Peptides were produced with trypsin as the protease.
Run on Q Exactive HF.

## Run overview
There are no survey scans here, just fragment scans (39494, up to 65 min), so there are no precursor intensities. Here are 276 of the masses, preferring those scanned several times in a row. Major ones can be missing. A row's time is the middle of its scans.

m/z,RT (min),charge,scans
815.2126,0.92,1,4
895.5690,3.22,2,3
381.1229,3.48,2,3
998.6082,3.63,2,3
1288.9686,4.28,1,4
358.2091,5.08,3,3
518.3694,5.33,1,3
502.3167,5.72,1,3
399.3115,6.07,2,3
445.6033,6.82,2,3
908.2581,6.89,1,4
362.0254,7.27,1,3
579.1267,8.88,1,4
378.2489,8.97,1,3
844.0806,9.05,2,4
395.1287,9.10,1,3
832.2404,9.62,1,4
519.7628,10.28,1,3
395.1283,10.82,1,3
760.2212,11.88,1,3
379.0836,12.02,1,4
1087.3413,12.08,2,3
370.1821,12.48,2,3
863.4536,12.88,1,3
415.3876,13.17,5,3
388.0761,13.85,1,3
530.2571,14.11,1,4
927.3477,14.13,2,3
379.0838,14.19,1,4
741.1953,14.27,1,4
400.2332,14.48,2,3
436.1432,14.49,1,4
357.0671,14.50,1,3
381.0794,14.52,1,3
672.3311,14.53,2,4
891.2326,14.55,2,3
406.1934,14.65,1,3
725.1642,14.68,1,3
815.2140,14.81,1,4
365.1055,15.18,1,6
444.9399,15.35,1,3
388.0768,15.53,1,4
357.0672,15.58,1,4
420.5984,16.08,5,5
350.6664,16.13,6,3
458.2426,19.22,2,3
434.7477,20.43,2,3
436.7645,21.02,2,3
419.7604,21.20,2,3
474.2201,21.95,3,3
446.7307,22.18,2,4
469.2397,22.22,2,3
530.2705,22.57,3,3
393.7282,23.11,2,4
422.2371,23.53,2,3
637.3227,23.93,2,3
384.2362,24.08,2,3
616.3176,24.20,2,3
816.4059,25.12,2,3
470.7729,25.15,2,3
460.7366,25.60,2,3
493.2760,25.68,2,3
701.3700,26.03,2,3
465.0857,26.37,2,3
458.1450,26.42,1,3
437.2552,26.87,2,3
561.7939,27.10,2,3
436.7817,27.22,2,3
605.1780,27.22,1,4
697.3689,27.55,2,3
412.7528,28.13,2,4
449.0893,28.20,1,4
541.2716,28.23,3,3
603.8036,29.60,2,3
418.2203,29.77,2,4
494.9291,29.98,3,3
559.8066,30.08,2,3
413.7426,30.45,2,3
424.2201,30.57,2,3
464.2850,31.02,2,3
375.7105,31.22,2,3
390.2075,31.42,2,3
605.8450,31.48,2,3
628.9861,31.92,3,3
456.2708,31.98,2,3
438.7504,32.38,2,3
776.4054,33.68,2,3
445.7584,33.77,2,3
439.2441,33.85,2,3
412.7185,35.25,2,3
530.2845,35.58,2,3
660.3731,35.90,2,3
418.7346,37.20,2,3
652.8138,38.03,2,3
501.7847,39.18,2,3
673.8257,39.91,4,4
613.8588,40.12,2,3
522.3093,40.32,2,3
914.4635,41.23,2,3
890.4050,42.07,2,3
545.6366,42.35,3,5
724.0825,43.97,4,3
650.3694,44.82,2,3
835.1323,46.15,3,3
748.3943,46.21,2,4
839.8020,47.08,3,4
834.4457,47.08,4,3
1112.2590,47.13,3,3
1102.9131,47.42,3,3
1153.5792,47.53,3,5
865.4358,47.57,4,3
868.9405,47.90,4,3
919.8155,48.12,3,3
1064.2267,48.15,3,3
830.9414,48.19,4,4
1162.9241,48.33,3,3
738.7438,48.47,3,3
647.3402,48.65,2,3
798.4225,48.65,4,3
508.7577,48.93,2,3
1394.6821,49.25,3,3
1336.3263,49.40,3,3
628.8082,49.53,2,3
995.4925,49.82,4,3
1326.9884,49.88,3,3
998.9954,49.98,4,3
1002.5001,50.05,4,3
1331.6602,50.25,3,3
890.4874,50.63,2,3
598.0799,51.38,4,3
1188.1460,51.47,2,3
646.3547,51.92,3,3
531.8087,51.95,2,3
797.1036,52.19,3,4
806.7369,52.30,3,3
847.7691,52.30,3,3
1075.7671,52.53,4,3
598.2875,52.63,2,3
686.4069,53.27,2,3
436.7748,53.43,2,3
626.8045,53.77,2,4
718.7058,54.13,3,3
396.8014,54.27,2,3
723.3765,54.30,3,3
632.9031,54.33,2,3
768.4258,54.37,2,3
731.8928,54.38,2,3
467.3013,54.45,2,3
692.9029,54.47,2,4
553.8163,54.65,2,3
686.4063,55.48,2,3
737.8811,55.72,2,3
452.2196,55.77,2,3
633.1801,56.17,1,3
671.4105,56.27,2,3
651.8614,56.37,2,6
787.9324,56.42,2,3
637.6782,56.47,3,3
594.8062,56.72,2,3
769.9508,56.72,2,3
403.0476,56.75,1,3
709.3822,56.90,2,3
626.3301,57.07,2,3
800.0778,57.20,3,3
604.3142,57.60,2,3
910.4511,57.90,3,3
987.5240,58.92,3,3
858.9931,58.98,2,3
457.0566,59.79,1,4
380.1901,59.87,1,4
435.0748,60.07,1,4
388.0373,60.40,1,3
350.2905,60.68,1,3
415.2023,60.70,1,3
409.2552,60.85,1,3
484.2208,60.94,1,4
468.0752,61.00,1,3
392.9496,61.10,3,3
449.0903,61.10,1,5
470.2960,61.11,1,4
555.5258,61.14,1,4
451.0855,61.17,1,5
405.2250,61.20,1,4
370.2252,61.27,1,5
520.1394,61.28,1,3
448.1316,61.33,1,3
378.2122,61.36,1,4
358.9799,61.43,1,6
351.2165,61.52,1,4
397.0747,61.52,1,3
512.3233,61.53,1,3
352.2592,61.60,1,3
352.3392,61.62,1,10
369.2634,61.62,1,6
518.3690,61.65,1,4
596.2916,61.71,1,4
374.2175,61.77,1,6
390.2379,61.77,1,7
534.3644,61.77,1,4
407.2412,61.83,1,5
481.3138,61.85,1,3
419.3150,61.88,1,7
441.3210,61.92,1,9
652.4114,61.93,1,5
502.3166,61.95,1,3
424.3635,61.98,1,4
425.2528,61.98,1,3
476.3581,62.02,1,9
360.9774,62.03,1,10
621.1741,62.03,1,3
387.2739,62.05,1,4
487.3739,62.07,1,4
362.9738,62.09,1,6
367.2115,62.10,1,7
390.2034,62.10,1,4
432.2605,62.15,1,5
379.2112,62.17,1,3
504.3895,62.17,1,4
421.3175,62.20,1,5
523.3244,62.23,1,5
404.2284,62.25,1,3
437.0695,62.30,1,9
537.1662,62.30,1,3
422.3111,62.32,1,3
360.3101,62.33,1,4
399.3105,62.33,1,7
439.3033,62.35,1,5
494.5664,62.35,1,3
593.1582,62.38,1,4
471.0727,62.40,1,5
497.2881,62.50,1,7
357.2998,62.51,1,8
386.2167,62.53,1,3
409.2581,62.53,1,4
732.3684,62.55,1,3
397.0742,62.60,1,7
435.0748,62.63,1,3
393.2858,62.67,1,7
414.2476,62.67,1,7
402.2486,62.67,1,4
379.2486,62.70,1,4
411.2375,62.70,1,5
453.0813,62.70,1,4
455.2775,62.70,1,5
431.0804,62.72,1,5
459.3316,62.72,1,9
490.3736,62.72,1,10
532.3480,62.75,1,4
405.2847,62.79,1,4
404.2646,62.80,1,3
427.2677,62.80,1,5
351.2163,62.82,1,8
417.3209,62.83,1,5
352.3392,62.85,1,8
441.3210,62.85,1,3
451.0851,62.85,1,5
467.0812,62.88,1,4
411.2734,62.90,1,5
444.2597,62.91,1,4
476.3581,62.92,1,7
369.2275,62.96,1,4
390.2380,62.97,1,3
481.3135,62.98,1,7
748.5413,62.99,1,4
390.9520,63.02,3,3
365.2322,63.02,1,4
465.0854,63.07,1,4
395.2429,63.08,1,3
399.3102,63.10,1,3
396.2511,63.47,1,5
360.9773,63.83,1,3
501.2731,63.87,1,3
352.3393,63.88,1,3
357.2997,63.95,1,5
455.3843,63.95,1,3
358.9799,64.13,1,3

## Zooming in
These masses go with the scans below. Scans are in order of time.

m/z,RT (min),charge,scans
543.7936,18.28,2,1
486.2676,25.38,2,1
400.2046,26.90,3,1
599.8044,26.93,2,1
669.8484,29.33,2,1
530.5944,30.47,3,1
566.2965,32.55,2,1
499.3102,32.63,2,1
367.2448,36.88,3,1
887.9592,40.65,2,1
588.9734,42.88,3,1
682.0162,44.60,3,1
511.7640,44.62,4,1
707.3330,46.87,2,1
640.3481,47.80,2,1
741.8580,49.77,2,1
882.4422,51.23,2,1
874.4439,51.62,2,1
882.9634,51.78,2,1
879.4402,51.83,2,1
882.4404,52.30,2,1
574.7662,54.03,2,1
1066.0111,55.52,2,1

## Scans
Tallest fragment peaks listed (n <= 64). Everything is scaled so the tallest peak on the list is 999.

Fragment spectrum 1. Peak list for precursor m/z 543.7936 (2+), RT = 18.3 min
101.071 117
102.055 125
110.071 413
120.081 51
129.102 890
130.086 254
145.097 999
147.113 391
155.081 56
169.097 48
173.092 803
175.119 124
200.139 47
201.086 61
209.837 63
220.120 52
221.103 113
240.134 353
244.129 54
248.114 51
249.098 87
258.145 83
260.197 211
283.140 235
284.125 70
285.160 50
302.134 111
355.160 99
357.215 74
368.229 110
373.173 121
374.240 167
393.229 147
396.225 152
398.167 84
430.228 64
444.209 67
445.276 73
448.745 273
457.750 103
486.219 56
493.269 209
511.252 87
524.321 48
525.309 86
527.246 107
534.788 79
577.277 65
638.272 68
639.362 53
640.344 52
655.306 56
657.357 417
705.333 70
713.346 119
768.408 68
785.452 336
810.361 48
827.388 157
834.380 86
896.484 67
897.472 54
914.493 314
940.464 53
Identified fragments:
| m/z | ion |
|---|---|
| 147.113 | y1 +K |
| 260.197 | y2 +L |
| 374.240 | y3 +N |
| 445.276 | y4 +A |
| 657.357 | y6 +DP |
| 785.452 | y7 +K |
| 393.229 | y7 2+ |
| 914.493 | y8 +E |
| 457.750 | y8 2+ |
| 493.269 | y9 2+ +A |
| 173.092 | b2 +TA |
| 302.134 | b3 +E |
| 430.228 | b4 +K |
| 713.346 | b7 +DPA |
| 827.388 | b8 +N |
| 940.464 | b9 +L |
| 129.102 | y1-H2O |
| 130.086 | y1-NH3 |
| 357.215 | y3-NH3 |
| 896.484 | y8-H2O |
| 897.472 | y8-NH3 |
| 448.745 | y8-H2O 2+ |
| 155.081 | b2-H2O |
| 284.125 | b3-H2O |
| 527.246 | b5-H2O |
| 810.361 | b8-NH3 |
| 145.097 | a2 |
| 534.788 | precursor-H2O 2+ |
| 169.097 | internal PA |
| 201.086 | internal AE |
| 240.134 | internal EK-H2O |
| 244.129 | internal KD |
| 258.145 | internal EK |
| 283.140 | internal PAN |
| 355.160 | internal EKD-H2O |
| 373.173 | internal EKD |
| 396.225 | internal PANL |
| 398.167 | internal DPAN |
| 444.209 | internal AEKD |
| 102.055 | imm. E |
Ranked matches:
* TAEKDPANLK (99%)

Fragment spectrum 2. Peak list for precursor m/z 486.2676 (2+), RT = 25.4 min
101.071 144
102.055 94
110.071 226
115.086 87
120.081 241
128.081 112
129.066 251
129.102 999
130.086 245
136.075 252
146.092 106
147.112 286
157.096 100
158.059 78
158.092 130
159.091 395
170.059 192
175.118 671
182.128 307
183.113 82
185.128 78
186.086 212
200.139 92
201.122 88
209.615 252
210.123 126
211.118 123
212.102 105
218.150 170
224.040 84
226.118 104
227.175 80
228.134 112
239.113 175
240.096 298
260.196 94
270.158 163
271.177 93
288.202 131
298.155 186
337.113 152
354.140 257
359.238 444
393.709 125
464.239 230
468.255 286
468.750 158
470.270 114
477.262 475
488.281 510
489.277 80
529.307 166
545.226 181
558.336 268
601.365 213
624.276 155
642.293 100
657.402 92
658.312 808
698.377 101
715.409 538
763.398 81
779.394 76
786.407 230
Identified fragments:
| m/z | ion |
|---|---|
| 175.118 | y1 +R |
| 288.202 | y2 +L |
| 359.238 | y3 +A |
| 488.281 | y4 +E |
| 601.365 | y5 +L |
| 715.409 | y6 +N |
| 158.092 | y1-NH3 |
| 271.177 | y2-NH3 |
| 470.270 | y4-H2O |
| 698.377 | y6-NH3 |
| 239.113 | b2-H2O |
| 240.096 | b2-NH3 |
| 354.140 | b3-NH3 |
| 101.071 | a1 |
| 477.262 | precursor-H2O 2+ |
| 102.055 | imm. E |
Ranked matches:
* QQNLEALR (99%)

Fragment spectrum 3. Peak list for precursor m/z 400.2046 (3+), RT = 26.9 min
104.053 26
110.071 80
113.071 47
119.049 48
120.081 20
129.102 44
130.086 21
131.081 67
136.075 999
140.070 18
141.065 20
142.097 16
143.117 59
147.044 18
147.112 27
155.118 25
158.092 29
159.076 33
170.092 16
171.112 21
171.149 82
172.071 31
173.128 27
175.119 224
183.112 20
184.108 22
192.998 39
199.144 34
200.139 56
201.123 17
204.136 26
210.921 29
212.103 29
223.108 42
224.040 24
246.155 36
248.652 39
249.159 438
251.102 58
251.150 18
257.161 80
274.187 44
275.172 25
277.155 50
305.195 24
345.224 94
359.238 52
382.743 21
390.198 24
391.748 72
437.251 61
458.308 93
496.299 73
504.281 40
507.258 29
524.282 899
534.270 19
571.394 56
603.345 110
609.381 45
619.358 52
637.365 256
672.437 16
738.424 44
Identified fragments:
| m/z | ion |
|---|---|
| 175.119 | y1 +R |
| 246.155 | y2 +A |
| 359.238 | y3 +L |
| 496.299 | y4 +H |
| 248.652 | y4 2+ |
| 609.381 | y5 +L |
| 305.195 | y5 2+ |
| 738.424 | y6 +E |
| 159.076 | b2 +GT |
| 158.092 | y1-NH3 |
| 141.065 | b2-H2O |
| 131.081 | a2 |
| 104.053 | imm. M |
| 110.071 | imm. H |
Ranked matches:
* GTGNMELHLAR (99%)

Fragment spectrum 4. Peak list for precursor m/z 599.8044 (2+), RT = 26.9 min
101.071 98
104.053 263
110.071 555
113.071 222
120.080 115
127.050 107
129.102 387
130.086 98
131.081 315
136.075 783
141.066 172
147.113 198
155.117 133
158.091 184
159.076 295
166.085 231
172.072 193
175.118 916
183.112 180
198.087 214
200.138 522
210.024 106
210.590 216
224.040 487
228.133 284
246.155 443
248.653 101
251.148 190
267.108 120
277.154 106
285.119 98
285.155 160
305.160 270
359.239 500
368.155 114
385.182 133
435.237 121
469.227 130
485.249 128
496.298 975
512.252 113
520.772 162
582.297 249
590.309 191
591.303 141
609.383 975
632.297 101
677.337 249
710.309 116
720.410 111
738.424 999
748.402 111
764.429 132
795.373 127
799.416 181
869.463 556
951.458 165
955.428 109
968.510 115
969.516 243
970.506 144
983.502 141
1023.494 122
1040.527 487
The same neutral mass as scan 3, at another charge and at about the same time. The peaks in common include that scan's b2, y1, y2, y3, y4, y5 and y6.
Identified fragments:
| m/z | ion |
|---|---|
| 175.118 | y1 +R |
| 246.155 | y2 +A |
| 359.239 | y3 +L |
| 496.298 | y4 +H |
| 609.383 | y5 +L |
| 738.424 | y6 +E |
| 869.463 | y7 +M |
| 435.237 | y7 2+ |
| 983.502 | y8 +N |
| 1040.527 | y9 +G |
| 520.772 | y9 2+ |
| 159.076 | b2 +GT |
| 158.091 | y1-NH3 |
| 720.410 | y6-H2O |
| 1023.494 | y9-NH3 |
| 512.252 | y9-NH3 2+ |
| 141.066 | b2-H2O |
| 198.087 | b3-H2O |
| 131.081 | a2 |
| 172.072 | internal GN |
| 251.148 | internal LH |
| 104.053 | imm. M |
| 110.071 | imm. H |
Ranked matches:
* GTGNMELHLAR (99%)

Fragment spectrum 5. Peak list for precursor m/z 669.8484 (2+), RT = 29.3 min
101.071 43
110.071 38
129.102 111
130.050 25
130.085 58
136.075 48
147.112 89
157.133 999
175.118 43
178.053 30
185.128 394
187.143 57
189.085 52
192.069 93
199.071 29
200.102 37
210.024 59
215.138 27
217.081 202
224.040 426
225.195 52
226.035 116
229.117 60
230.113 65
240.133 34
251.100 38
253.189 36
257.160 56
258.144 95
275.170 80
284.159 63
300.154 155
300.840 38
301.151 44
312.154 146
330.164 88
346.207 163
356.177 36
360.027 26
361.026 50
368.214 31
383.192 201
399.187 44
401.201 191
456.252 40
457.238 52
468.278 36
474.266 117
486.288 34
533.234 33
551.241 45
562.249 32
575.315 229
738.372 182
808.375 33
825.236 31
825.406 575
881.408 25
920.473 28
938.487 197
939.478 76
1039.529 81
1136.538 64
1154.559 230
Identified fragments:
| m/z | ion |
|---|---|
| 147.112 | y1 +K |
| 275.170 | y2 +Q |
| 346.207 | y3 +A |
| 474.266 | y4 +Q |
| 575.315 | y5 +T |
| 738.372 | y6 +Y |
| 825.406 | y7 +S |
| 938.487 | y8 +L |
| 1039.529 | y9 +T |
| 1154.559 | y10 +D |
| 185.128 | b2 +AI |
| 300.154 | b3 +D |
| 401.201 | b4 +T |
| 129.102 | y1-H2O |
| 130.085 | y1-NH3 |
| 257.160 | y2-H2O |
| 258.144 | y2-NH3 |
| 456.252 | y4-H2O |
| 457.238 | y4-NH3 |
| 808.375 | y7-NH3 |
| 920.473 | y8-H2O |
| 383.192 | b4-H2O |
| 157.133 | a2 |
| 187.143 | internal TL-CO |
| 189.085 | internal DT-CO |
| 199.071 | internal DT-H2O |
| 200.102 | internal QA |
| 215.138 | internal TL |
| 217.081 | internal DT |
| 229.117 | internal ID |
| 230.113 | internal TQ |
| 251.100 | internal SY |
| 301.151 | internal TQA |
| 312.154 | internal IDT-H2O |
| 330.164 | internal IDT |
| 101.071 | imm. Q |
| 136.075 | imm. Y |
Ranked matches:
* AIDTLSYTQAQK (99%)

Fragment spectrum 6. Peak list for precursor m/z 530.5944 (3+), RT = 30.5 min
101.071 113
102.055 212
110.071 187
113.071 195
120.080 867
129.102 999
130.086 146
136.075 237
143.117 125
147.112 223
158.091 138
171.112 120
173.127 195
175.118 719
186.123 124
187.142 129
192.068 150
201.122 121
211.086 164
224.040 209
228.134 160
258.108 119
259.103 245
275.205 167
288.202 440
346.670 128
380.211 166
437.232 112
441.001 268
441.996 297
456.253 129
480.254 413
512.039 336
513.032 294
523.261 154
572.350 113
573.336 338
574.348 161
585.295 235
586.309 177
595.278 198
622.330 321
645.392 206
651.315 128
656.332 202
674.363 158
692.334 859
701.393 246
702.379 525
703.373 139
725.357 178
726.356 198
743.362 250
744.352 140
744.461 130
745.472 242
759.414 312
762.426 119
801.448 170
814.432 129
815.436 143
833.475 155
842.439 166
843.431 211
Identified fragments:
| m/z | ion |
|---|---|
| 175.118 | y1 +R |
| 480.254 | y4 +SAF |
| 595.278 | y5 +D |
| 692.334 | y6 +P |
| 346.670 | y6 2+ |
| 622.330 | b7 |
| 158.091 | y1-NH3 |
| 113.071 | b3-H2O 2+ |
| 102.055 | imm. E |
| 120.080 | imm. F |
Ranked matches:
* GGKPPANFEPDSAFR (90%)
Probably mixed in: RGEIEASVVADAIKK (3+), giving y1 147.112, y2 275.205, b4 456.253, b5 585.295, y6 645.392, b6 656.332, b7 743.362, y7 744.461

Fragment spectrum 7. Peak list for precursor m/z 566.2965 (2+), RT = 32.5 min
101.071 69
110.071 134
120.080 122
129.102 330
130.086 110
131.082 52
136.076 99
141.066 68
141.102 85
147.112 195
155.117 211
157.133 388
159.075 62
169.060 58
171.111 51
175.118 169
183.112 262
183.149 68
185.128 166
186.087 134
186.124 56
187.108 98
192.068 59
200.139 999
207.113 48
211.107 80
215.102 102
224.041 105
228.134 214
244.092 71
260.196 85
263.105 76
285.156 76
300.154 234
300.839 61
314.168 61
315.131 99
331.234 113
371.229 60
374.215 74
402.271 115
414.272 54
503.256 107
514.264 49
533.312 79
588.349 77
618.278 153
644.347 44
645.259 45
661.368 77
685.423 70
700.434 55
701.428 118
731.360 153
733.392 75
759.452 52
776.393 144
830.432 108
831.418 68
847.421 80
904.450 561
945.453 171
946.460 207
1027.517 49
Identified fragments:
| m/z | ion |
|---|---|
| 147.112 | y1 +K |
| 260.196 | y2 +L |
| 331.234 | y3 +A |
| 402.271 | y4 +A |
| 533.312 | y5 +M |
| 661.368 | y6 +Q |
| 776.393 | y7 +D |
| 847.421 | y8 +A |
| 904.450 | y9 +G |
| 228.134 | b2 +NL |
| 285.156 | b3 +G |
| 129.102 | y1-H2O |
| 130.086 | y1-NH3 |
| 644.347 | y6-NH3 |
| 211.107 | b2-NH3 |
| 200.139 | a2 |
| 244.092 | internal GAD |
| 315.131 | internal ADQ |
| 101.071 | imm. Q |
Ranked matches:
* NLGADQMAALK (99%)

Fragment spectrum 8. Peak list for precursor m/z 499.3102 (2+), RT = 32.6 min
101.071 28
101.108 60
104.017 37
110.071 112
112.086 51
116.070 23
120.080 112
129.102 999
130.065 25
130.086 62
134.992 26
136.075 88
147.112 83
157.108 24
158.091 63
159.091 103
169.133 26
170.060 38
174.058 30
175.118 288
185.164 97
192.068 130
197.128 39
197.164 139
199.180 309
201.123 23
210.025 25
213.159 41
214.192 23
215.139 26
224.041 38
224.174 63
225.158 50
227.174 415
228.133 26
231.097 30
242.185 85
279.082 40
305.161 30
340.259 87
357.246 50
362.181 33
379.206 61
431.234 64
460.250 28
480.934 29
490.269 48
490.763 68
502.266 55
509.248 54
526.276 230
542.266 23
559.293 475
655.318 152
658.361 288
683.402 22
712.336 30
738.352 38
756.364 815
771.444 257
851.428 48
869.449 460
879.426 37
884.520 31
Identified fragments:
| m/z | ion |
|---|---|
| 175.118 | y1 +R |
| 431.234 | y5 |
| 502.266 | y6 +A |
| 559.293 | y7 +G |
| 658.361 | y8 +V |
| 771.444 | y9 +L |
| 884.520 | y10 +L |
| 227.174 | b2 +IL |
| 340.259 | b3 +L |
| 157.108 | y1-H2O |
| 158.091 | y1-NH3 |
| 542.266 | y7-NH3 |
| 199.180 | a2 |
| 228.133 | internal VGA |
| 112.086 | imm. R-NH3 |
Ranked matches:
* ILLVGAGGAAR (99%)
Probably mixed in: KLTEFGFR (2+), giving b2 242.185, y3 379.206, y4 526.276, y5 655.318, y6 756.364, y7 869.449

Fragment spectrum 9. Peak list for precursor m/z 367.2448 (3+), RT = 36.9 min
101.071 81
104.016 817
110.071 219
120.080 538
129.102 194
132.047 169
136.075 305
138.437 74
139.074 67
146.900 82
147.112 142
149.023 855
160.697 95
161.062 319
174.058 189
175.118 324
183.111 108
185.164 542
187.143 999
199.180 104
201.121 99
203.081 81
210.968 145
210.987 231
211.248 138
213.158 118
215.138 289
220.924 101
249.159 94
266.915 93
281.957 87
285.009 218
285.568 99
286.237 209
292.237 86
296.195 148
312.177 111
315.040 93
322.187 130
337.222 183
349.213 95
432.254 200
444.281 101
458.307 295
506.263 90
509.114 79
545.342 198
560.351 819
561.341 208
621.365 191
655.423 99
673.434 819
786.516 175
Identified fragments:
| m/z | ion |
|---|---|
| 147.112 | y1 +K |
| 560.351 | y5 |
| 673.434 | y6 +L |
| 337.222 | y6 2+ |
| 786.516 | y7 +L |
| 444.281 | y8 2+ +T |
| 213.158 | b2 +IV |
| 129.102 | y1-H2O |
| 655.423 | y6-H2O |
| 296.195 | b3-H2O |
| 185.164 | a2 |
Ranked matches:
* IVTLLGSLRK (99%)

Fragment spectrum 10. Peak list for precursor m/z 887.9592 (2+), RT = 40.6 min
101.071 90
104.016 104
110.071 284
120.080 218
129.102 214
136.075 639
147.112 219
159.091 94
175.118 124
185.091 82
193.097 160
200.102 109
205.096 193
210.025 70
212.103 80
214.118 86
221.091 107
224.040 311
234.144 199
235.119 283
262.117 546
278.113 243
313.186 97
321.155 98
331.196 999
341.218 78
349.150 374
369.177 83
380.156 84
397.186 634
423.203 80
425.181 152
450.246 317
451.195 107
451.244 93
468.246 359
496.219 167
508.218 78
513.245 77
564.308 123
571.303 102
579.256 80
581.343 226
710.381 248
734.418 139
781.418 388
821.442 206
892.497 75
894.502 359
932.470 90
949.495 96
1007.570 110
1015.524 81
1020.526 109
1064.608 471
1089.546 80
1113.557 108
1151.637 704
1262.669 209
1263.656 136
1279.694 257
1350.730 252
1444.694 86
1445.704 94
Identified fragments:
| m/z | ion |
|---|---|
| 147.112 | y1 +K |
| 234.144 | y2 +S |
| 331.196 | y3 +P |
| 581.343 | y5 +IH |
| 710.381 | y6 +E |
| 781.418 | y7 +A |
| 894.502 | y8 +L |
| 1064.608 | y10 +GL |
| 1151.637 | y11 +S |
| 1279.694 | y12 +Q |
| 1350.730 | y13 +A |
| 205.096 | b2 +FG |
| 262.117 | b3 +G |
| 425.181 | b4 +Y |
| 496.219 | b5 +A |
| 129.102 | y1-H2O |
| 313.186 | y3-H2O |
| 450.246 | y4-H2O |
| 564.308 | y5-NH3 |
| 1262.669 | y12-NH3 |
| 397.186 | a4 |
| 185.091 | internal PS |
| 193.097 | internal GY-CO |
| 200.102 | internal AQ |
| 221.091 | internal GY |
| 235.119 | internal HP |
| 278.113 | internal GGY |
| 349.150 | internal GGYA |
| 101.071 | imm. Q |
| 110.071 | imm. H |
| 120.080 | imm. F |
| 136.075 | imm. Y |
Ranked matches:
* FGGYAQSGLLAEIHPSK (65%)
* FGGYAQSGLLAELHPSK (30%)
The I/L forms fit the peaks equally well.

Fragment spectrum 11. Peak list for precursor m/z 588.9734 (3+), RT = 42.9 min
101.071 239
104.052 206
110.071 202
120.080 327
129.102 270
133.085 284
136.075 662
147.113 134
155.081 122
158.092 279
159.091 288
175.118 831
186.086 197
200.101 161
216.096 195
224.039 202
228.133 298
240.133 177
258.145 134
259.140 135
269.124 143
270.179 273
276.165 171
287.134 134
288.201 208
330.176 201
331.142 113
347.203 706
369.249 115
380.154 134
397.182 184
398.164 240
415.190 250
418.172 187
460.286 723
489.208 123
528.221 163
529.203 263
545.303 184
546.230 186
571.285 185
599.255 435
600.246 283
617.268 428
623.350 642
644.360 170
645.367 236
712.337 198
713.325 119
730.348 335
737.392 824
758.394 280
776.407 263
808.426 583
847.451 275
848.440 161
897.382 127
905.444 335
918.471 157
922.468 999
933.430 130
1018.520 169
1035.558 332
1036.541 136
Identified fragments:
| m/z | ion |
|---|---|
| 175.118 | y1 +R |
| 276.165 | y2 +T |
| 347.203 | y3 +A |
| 460.286 | y4 +I |
| 623.350 | y5 +Y |
| 737.392 | y6 +N |
| 808.426 | y7 +A |
| 922.468 | y8 +N |
| 1035.558 | y9 +L |
| 200.101 | b2 +QA |
| 287.134 | b3 +S |
| 415.190 | b4 +Q |
| 546.230 | b5 +M |
| 617.268 | b6 +A |
| 730.348 | b7 +I |
| 158.092 | y1-NH3 |
| 330.176 | y3-NH3 |
| 905.444 | y8-NH3 |
| 1018.520 | y9-NH3 |
| 269.124 | b3-H2O |
| 397.182 | b4-H2O |
| 398.164 | b4-NH3 |
| 528.221 | b5-H2O |
| 529.203 | b5-NH3 |
| 599.255 | b6-H2O |
| 600.246 | b6-NH3 |
| 712.337 | b7-H2O |
| 713.325 | b7-NH3 |
| 101.071 | a1 |
| 259.140 | a3 |
| 186.086 | internal NA |
| 216.096 | internal SQ |
| 228.133 | internal LN |
| 331.142 | internal QMA |
| 418.172 | internal ASQM |
| 104.052 | imm. M |
| 136.075 | imm. Y |
Ranked matches:
* QASQMAILNANYIATR (99%)

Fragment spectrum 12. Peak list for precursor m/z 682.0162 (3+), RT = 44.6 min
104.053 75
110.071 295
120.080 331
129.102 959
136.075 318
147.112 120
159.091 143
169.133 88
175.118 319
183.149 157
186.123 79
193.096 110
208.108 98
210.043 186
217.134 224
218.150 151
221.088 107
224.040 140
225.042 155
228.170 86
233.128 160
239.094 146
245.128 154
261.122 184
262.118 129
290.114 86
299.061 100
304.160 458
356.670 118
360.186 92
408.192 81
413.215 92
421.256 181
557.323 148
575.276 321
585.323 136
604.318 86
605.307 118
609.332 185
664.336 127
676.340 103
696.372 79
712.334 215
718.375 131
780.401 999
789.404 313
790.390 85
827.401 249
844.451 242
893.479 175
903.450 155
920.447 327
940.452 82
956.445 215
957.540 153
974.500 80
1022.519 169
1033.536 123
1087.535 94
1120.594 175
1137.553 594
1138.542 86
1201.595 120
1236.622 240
Identified fragments:
| m/z | ion |
|---|---|
| 175.118 | y1 +R |
| 304.160 | y2 +E |
| 575.276 | y5 +GVD |
| 712.334 | y6 +H |
| 356.670 | y6 2+ |
| 413.215 | y7 2+ +L |
| 940.452 | y8 +D |
| 1087.535 | y9 +F |
| 844.451 | b7 |
| 957.540 | b8 +L |
| 208.108 | b2-H2O |
| 217.134 | b4-H2O 2+ |
| 696.372 | b6-NH3 |
| 827.401 | b7-NH3 |
| 1201.595 | b10-H2O |
| 676.340 | precursor-NH3 3+ |
| 1022.519 | precursor 2+ |
| 604.318 | internal PYVML |
| 104.053 | imm. M |
| 110.071 | imm. H |
| 120.080 | imm. F |
| 136.075 | imm. Y |
Ranked matches:
* QPKPYVMLFDLHGVDER (99%)

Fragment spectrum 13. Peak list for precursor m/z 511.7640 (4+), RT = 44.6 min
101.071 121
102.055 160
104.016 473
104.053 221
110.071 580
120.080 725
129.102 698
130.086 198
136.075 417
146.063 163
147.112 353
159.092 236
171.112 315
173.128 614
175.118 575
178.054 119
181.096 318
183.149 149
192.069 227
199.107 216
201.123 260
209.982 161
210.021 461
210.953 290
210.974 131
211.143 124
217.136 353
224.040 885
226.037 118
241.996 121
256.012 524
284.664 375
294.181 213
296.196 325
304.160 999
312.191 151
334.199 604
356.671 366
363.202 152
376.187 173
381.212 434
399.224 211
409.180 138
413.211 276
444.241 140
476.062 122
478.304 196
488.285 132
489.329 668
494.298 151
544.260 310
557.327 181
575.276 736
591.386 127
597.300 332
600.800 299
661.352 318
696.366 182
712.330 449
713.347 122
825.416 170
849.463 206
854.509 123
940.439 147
The same neutral mass as scan 12, in a different charge state and at about the same time. Shared peaks include that scan's y1, y2, y5, y6, y6 2+, y7 2+ and y8.
Identified fragments:
| m/z | ion |
|---|---|
| 175.118 | y1 +R |
| 304.160 | y2 +E |
| 575.276 | y5 +GVD |
| 712.330 | y6 +H |
| 356.671 | y6 2+ |
| 825.416 | y7 +L |
| 413.211 | y7 2+ |
| 940.439 | y8 +D |
| 544.260 | y9 2+ +F |
| 600.800 | y10 2+ +L |
| 597.300 | b5-NH3 |
| 696.366 | b6-NH3 |
| 101.071 | a1 |
| 376.187 | internal LFD |
| 409.180 | internal HGVD |
| 488.285 | internal KPYV |
| 102.055 | imm. E |
| 104.053 | imm. M |
| 110.071 | imm. H |
| 120.080 | imm. F |
| 136.075 | imm. Y |
Ranked matches:
* QPKPYVMLFDLHGVDER (99%)

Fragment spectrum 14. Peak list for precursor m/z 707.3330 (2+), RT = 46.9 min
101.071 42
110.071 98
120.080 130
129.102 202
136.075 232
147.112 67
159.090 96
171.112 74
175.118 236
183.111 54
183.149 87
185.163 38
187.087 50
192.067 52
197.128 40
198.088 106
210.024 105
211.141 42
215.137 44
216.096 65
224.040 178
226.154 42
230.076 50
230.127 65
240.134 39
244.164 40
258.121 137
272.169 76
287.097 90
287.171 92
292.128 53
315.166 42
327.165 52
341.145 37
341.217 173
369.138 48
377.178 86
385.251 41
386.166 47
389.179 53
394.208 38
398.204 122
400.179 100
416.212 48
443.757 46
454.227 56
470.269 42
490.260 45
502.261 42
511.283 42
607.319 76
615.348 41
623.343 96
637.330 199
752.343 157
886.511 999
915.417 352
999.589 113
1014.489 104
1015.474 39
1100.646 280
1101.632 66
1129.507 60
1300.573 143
Identified fragments:
| m/z | ion |
|---|---|
| 175.118 | y1 +R |
| 377.178 | y3 +SD |
| 490.260 | y4 +I |
| 637.330 | y5 +F |
| 752.343 | y6 +D |
| 915.417 | y7 +Y |
| 1014.489 | y8 +V |
| 1129.507 | y9 +D |
| 1300.573 | y11 +GN |
| 171.112 | b2 +IG |
| 400.179 | b4 +ND |
| 287.097 | internal GND |
| 386.166 | internal GNDV |
| 120.080 | imm. F |
| 136.075 | imm. Y |
Ranked matches:
* IGNDVYDFISDR (99%)
Probably mixed in: ASGVTIPYQILPR (2+), giving b3 216.096, y2 272.169, b4 315.166, y3 385.251, b5 416.212, y7 886.511, y8 999.589, y9 1100.646

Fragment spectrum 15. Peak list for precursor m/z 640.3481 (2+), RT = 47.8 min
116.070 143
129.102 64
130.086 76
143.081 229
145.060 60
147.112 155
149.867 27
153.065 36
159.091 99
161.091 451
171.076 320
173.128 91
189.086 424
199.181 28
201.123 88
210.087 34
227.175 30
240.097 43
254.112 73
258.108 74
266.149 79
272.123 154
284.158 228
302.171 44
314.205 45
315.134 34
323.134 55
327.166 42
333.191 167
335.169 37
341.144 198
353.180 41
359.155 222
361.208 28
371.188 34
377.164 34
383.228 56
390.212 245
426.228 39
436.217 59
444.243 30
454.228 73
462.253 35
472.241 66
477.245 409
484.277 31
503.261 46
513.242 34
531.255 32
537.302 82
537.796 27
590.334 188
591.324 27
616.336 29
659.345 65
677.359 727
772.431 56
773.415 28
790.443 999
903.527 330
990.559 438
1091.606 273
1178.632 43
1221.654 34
Identified fragments:
| m/z | ion |
|---|---|
| 147.112 | y1 +K |
| 333.191 | y2 +W |
| 390.212 | y3 +G |
| 477.245 | y4 +S |
| 590.334 | y5 +L |
| 677.359 | y6 +S |
| 790.443 | y7 +L |
| 903.527 | y8 +I |
| 990.559 | y9 +S |
| 1091.606 | y10 +T |
| 1178.632 | y11 +S |
| 189.086 | b2 +TS |
| 377.164 | b4 +TS |
| 129.102 | y1-H2O |
| 130.086 | y1-NH3 |
| 659.345 | y6-H2O |
| 772.431 | y7-H2O |
| 773.415 | y7-NH3 |
| 537.302 | y10-H2O 2+ |
| 537.796 | y10-NH3 2+ |
| 171.076 | b2-H2O |
| 272.123 | b3-H2O |
| 359.155 | b4-H2O |
| 472.241 | b5-H2O |
| 161.091 | a2 |
| 145.060 | internal SG |
| 173.128 | internal SI-CO |
| 199.181 | internal IL-CO |
| 201.123 | internal SI |
| 227.175 | internal IL |
| 284.158 | internal TSI-H2O |
| 302.171 | internal TSI |
| 314.205 | internal SIL |
| 159.091 | imm. W |
Ranked matches:
* TSTSILSLSGWK (99%)

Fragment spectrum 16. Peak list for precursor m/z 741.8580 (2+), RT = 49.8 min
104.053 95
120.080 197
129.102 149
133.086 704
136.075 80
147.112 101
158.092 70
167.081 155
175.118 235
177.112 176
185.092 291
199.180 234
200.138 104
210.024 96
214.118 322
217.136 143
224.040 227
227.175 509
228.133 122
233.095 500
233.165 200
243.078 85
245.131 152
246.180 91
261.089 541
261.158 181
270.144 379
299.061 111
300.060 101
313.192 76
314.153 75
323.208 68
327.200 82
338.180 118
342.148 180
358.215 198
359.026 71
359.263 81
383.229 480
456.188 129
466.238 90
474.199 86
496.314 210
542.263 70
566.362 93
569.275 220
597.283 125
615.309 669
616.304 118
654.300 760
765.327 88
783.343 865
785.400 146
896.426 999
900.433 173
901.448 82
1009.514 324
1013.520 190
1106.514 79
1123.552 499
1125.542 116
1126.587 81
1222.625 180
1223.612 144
Identified fragments:
| m/z | ion |
|---|---|
| 175.118 | y1 +R |
| 338.180 | y2 +Y |
| 466.238 | y3 +Q |
| 597.283 | y4 +M |
| 654.300 | y5 +G |
| 783.343 | y6 +E |
| 896.426 | y7 +L |
| 1009.514 | y8 +L |
| 1123.552 | y9 +N |
| 1222.625 | y10 +V |
| 261.089 | b2 +EM |
| 474.199 | b4 +VN |
| 158.092 | y1-NH3 |
| 765.327 | y6-H2O |
| 1106.514 | y9-NH3 |
| 243.078 | b2-H2O |
| 342.148 | b3-H2O |
| 456.188 | b4-H2O |
| 569.275 | b5-H2O |
| 233.095 | a2 |
| 199.180 | internal LL-CO |
| 200.138 | internal NL-CO |
| 214.118 | internal VN |
| 227.175 | internal LL |
| 228.133 | internal NL |
| 327.200 | internal VNL |
| 104.053 | imm. M |
| 136.075 | imm. Y |
Ranked matches:
* EMVNLLEGMQYR (99%)

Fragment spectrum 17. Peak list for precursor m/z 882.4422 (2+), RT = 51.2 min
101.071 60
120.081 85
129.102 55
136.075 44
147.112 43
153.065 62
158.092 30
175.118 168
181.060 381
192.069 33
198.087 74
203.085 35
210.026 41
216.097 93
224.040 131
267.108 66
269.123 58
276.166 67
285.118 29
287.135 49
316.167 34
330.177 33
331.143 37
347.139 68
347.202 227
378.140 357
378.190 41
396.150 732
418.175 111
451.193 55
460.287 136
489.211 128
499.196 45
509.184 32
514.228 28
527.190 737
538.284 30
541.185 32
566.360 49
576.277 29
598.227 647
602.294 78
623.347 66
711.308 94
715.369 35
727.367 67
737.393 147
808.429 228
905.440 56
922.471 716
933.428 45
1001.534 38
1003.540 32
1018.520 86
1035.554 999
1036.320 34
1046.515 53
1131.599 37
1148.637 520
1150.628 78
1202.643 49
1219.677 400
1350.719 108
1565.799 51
Compared with scan 11, this peptide measures about 1.03 Da lighter. Recurring here: scan 11's y2, y3, y4, y5, y6, y7, y8 and y9.
Identified fragments:
| m/z | ion |
|---|---|
| 175.118 | y1 +R |
| 276.166 | y2 +T |
| 347.202 | y3 +A |
| 460.287 | y4 +I |
| 623.347 | y5 +Y |
| 737.393 | y6 +N |
| 808.429 | y7 +A |
| 922.471 | y8 +N |
| 1035.554 | y9 +L |
| 1148.637 | y10 +I |
| 1219.677 | y11 +A |
| 158.092 | y1-NH3 |
| 330.177 | y3-NH3 |
| 905.440 | y8-NH3 |
| 1018.520 | y9-NH3 |
| 1202.643 | y11-NH3 |
| 527.190 | b5-H2O |
| 598.227 | b6-H2O |
| 711.308 | b7-H2O |
| 198.087 | internal SQ-H2O |
| 216.097 | internal SQ |
| 269.123 | internal ASQ-H2O |
| 287.135 | internal ASQ |
| 347.139 | internal QM(ox)A |
| 101.071 | imm. Q |
| 136.075 | imm. Y |
Ranked matches:
* (pyro)-QASQM(ox)AILNANYIATR (98%)

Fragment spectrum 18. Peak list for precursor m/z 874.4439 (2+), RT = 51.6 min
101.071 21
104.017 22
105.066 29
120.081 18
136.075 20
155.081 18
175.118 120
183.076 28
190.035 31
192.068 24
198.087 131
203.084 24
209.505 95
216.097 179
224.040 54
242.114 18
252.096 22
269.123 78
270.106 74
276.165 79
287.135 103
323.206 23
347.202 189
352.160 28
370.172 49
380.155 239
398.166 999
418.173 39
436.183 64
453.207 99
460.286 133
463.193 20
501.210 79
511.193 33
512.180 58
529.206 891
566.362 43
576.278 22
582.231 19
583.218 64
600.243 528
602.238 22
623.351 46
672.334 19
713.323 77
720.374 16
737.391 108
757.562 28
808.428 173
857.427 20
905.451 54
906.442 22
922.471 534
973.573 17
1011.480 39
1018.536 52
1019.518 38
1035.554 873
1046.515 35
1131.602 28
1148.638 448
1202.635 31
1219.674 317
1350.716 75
Against scan 17, the neutral mass is about 16.00 Da lighter. Shared peaks include scan 17's y4, y5, y6, y7, y8, y9, y10 and y11.
Identified fragments:
| m/z | ion |
|---|---|
| 175.118 | y1 +R |
| 276.165 | y2 +T |
| 347.202 | y3 +A |
| 460.286 | y4 +I |
| 623.351 | y5 +Y |
| 737.391 | y6 +N |
| 808.428 | y7 +A |
| 922.471 | y8 +N |
| 1035.554 | y9 +L |
| 1148.638 | y10 +I |
| 1219.674 | y11 +A |
| 1350.716 | y12 +M |
| 183.076 | b2 +(pyro)-QA |
| 270.106 | b3 +S |
| 398.166 | b4 +Q |
| 529.206 | b5 +M |
| 600.243 | b6 +A |
| 713.323 | b7 +I |
| 1011.480 | b10 +LNA |
| 905.451 | y8-NH3 |
| 1018.536 | y9-NH3 |
| 1131.602 | y10-NH3 |
| 252.096 | b3-H2O |
| 380.155 | b4-H2O |
| 511.193 | b5-H2O |
| 512.180 | b5-NH3 |
| 582.231 | b6-H2O |
| 583.218 | b6-NH3 |
| 155.081 | a2 |
| 242.114 | a3 |
| 370.172 | a4 |
| 501.210 | a5 |
| 198.087 | internal SQ-H2O |
| 203.084 | internal MA |
| 216.097 | internal SQ |
| 269.123 | internal ASQ-H2O |
| 287.135 | internal ASQ |
| 418.173 | internal ASQM |
| 463.193 | internal NANY |
| 101.071 | imm. Q |
| 136.075 | imm. Y |
Ranked matches:
* (pyro)-QASQMAILNANYIATR (99%)

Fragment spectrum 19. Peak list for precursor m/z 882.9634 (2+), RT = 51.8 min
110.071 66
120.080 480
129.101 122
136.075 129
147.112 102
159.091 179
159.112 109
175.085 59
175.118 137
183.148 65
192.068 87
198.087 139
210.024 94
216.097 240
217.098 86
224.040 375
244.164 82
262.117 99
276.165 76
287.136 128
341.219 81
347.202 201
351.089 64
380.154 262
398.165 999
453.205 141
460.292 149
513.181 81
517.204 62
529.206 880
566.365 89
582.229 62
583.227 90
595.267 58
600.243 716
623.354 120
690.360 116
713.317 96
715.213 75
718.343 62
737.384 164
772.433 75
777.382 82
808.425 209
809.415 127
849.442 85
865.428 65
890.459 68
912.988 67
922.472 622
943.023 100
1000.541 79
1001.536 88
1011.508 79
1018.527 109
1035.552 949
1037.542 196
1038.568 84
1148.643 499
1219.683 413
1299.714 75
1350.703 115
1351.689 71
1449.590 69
Same neutral mass as scan 11, in a different charge state, but 9 min later. Recurring here: that scan's y2, y3, y4, y5, y6, y7, y8 and y9.
Identified fragments:
| m/z | ion |
|---|---|
| 175.118 | y1 +R |
| 276.165 | y2 +T |
| 347.202 | y3 +A |
| 460.292 | y4 +I |
| 623.354 | y5 +Y |
| 737.384 | y6 +N |
| 808.425 | y7 +A |
| 922.472 | y8 +N |
| 1035.552 | y9 +L |
| 1148.643 | y10 +I |
| 1219.683 | y11 +A |
| 1350.703 | y12 +M |
| 287.136 | b3 +QAS |
| 1018.527 | y9-NH3 |
| 398.165 | b4-NH3 |
| 529.206 | b5-NH3 |
| 600.243 | b6-NH3 |
| 713.317 | b7-NH3 |
| 1011.508 | b10-NH3 |
| 198.087 | internal SQ-H2O |
| 216.097 | internal SQ |
| 341.219 | internal ILN |
| 136.075 | imm. Y |
Ranked matches:
* QASQMAILNANYIATR (85%)

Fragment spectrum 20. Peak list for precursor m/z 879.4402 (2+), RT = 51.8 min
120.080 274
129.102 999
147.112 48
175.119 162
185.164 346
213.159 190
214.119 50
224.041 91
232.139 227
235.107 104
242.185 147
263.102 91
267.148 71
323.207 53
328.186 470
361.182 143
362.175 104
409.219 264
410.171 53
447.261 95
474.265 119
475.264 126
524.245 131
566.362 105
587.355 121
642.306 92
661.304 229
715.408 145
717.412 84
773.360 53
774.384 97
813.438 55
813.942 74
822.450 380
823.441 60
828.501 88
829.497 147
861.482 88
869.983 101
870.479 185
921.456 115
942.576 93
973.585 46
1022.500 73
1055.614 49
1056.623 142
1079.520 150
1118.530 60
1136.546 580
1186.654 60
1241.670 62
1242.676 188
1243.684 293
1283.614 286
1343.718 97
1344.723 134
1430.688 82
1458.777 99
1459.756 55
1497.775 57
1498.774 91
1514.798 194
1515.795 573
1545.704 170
Identified fragments:
| m/z | ion |
|---|---|
| 175.119 | y1 +R |
| 409.219 | y3 +YA |
| 524.245 | y4 +D |
| 661.304 | y5 +H |
| 774.384 | y6 +I |
| 921.456 | y7 +F |
| 1022.500 | y8 +T |
| 1079.520 | y9 +G |
| 1136.546 | y10 +G |
| 1283.614 | y11 +F |
| 642.306 | y11 2+ |
| 1430.688 | y12 +F |
| 1545.704 | y13 +D |
| 773.360 | y13 2+ |
| 213.159 | b2 +IV |
| 328.186 | b3 +D |
| 1118.530 | y10-H2O |
| 185.164 | a2 |
| 410.171 | internal DFF |
| 120.080 | imm. F |
Ranked matches:
* IVDFFGGTFIHDYAR (99%)
Probably mixed in: LKGNTGENLLQLLEGR (2+), giving y2 232.139, b2 242.185, y3 361.182, y4 474.265, y6 715.408, y9 1055.614

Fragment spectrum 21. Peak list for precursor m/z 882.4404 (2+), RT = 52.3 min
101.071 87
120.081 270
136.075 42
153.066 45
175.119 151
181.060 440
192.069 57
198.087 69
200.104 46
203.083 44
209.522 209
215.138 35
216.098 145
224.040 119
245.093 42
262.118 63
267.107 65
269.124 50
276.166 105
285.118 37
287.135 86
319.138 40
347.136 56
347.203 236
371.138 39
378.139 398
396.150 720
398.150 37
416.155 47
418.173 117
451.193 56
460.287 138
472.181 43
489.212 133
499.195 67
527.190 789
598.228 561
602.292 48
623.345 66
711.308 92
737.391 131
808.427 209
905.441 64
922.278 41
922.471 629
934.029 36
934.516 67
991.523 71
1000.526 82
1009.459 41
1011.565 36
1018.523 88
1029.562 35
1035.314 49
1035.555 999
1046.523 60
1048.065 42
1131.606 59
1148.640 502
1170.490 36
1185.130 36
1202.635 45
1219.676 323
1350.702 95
The same precursor as scan 17. The peaks in common include that scan's y4, y5, y6, y7, y8, y9, y10 and y11.
Identified fragments:
| m/z | ion |
|---|---|
| 175.119 | y1 +R |
| 276.166 | y2 +T |
| 347.203 | y3 +A |
| 460.287 | y4 +I |
| 623.345 | y5 +Y |
| 737.391 | y6 +N |
| 808.427 | y7 +A |
| 922.471 | y8 +N |
| 1035.555 | y9 +L |
| 1148.640 | y10 +I |
| 1219.676 | y11 +A |
| 905.441 | y8-NH3 |
| 1018.523 | y9-NH3 |
| 1131.606 | y10-NH3 |
| 527.190 | b5-H2O |
| 598.228 | b6-H2O |
| 711.308 | b7-H2O |
| 198.087 | internal SQ-H2O |
| 216.098 | internal SQ |
| 269.124 | internal ASQ-H2O |
| 287.135 | internal ASQ |
| 347.136 | internal QM(ox)A |
| 101.071 | imm. Q |
| 136.075 | imm. Y |
Ranked matches:
* (pyro)-QASQM(ox)AILNANYIATR (99%)

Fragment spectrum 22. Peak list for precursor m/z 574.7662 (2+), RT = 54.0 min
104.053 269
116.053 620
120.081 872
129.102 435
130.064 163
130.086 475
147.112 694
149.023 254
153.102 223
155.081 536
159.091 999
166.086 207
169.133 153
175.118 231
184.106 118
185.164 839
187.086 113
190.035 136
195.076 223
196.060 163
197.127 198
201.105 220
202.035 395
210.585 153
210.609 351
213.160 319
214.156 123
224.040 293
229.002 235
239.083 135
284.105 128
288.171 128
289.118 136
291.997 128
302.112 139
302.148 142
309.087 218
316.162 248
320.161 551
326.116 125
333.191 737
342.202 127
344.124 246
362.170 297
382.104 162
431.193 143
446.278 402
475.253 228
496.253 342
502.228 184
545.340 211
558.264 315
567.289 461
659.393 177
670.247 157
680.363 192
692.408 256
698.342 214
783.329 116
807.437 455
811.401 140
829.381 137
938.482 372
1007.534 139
Identified fragments:
| m/z | ion |
|---|---|
| 166.086 | y1 +F |
| 320.161 | y3 +PG |
| 213.160 | b2 +VI |
| 342.202 | b3 +E |
| 829.381 | b7 |
| 302.148 | y3-H2O |
| 185.164 | a2 |
| 120.081 | imm. F |
| 159.091 | imm. W |
Ranked matches:
* VIEADWDPGF (90%)

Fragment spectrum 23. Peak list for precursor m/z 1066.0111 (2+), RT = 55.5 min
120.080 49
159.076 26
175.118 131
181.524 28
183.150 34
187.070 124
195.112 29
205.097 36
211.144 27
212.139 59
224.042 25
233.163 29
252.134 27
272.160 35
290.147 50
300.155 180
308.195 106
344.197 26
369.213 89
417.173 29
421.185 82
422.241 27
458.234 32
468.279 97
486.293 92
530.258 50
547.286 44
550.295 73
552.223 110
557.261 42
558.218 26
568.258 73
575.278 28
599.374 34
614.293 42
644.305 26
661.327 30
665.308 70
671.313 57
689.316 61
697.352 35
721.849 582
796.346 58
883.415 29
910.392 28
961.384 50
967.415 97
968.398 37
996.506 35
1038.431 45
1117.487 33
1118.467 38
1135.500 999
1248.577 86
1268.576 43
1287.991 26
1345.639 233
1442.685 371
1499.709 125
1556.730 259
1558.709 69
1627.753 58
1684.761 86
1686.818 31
Identified fragments:
| m/z | ion |
|---|---|
| 175.118 | y1 +R |
| 290.147 | y2 +D |
| 421.185 | y3 +M |
| 552.223 | y4 +M |
| 665.308 | y5 +L |
| 796.346 | y6 +M |
| 910.392 | y7 +N |
| 967.415 | y8 +G |
| 1135.500 | y10 +PA |
| 568.258 | y10 2+ |
| 1248.577 | y11 +L |
| 1345.639 | y12 +P |
| 1442.685 | y13 +P |
| 721.849 | y13 2+ |
| 1499.709 | y14 +G |
| 1556.730 | y15 +G |
| 1627.753 | y16 +A |
| 187.070 | b2 +GE |
| 300.155 | b3 +L |
| 575.278 | b6 +FGA |
| 689.316 | b8 +GG |
| 883.415 | b10 +PP |
| 996.506 | b11 +L |
| 1117.487 | y10-H2O |
| 1118.467 | y10-NH3 |
| 614.293 | b7-H2O |
| 671.313 | b8-H2O |
| 159.076 | a2 |
| 272.160 | a3 |
| 547.286 | a6 |
| 661.327 | a8 |
| 183.150 | internal PL-CO |
| 195.112 | internal PP |
| 205.097 | internal FG |
| 211.144 | internal PL |
| 252.134 | internal GPP |
| 308.195 | internal PPL |
| 550.295 | internal PLPAGN |
| 120.080 | imm. F |
Ranked matches:
* GELFGAGGPPLPAGNMLMMDR (99%)

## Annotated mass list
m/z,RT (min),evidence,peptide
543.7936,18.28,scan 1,TAEKDPANLK
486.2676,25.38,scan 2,QQNLEALR
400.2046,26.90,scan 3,GTGNMELHLAR
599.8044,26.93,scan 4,GTGNMELHLAR
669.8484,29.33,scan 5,AIDTLSYTQAQK
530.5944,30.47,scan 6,GGKPPANFEPDSAFR
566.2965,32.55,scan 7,NLGADQMAALK
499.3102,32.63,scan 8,ILLVGAGGAAR
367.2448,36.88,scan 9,IVTLLGSLRK
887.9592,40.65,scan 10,FGGYAQSGLLAEIHPSK (I or L uncertain)
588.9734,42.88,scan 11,QASQMAILNANYIATR
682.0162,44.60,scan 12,QPKPYVMLFDLHGVDER
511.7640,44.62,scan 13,QPKPYVMLFDLHGVDER
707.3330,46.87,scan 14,IGNDVYDFISDR
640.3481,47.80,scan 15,TSTSILSLSGWK
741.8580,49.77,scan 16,EMVNLLEGMQYR
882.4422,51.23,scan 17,(pyro)-QASQM(ox)AILNANYIATR
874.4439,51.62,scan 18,(pyro)-QASQMAILNANYIATR
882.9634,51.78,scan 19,QASQMAILNANYIATR
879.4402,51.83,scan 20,IVDFFGGTFIHDYAR
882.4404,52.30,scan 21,(pyro)-QASQM(ox)AILNANYIATR
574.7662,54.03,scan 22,VIEADWDPGF
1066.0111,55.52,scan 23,GELFGAGGPPLPAGNMLMMDR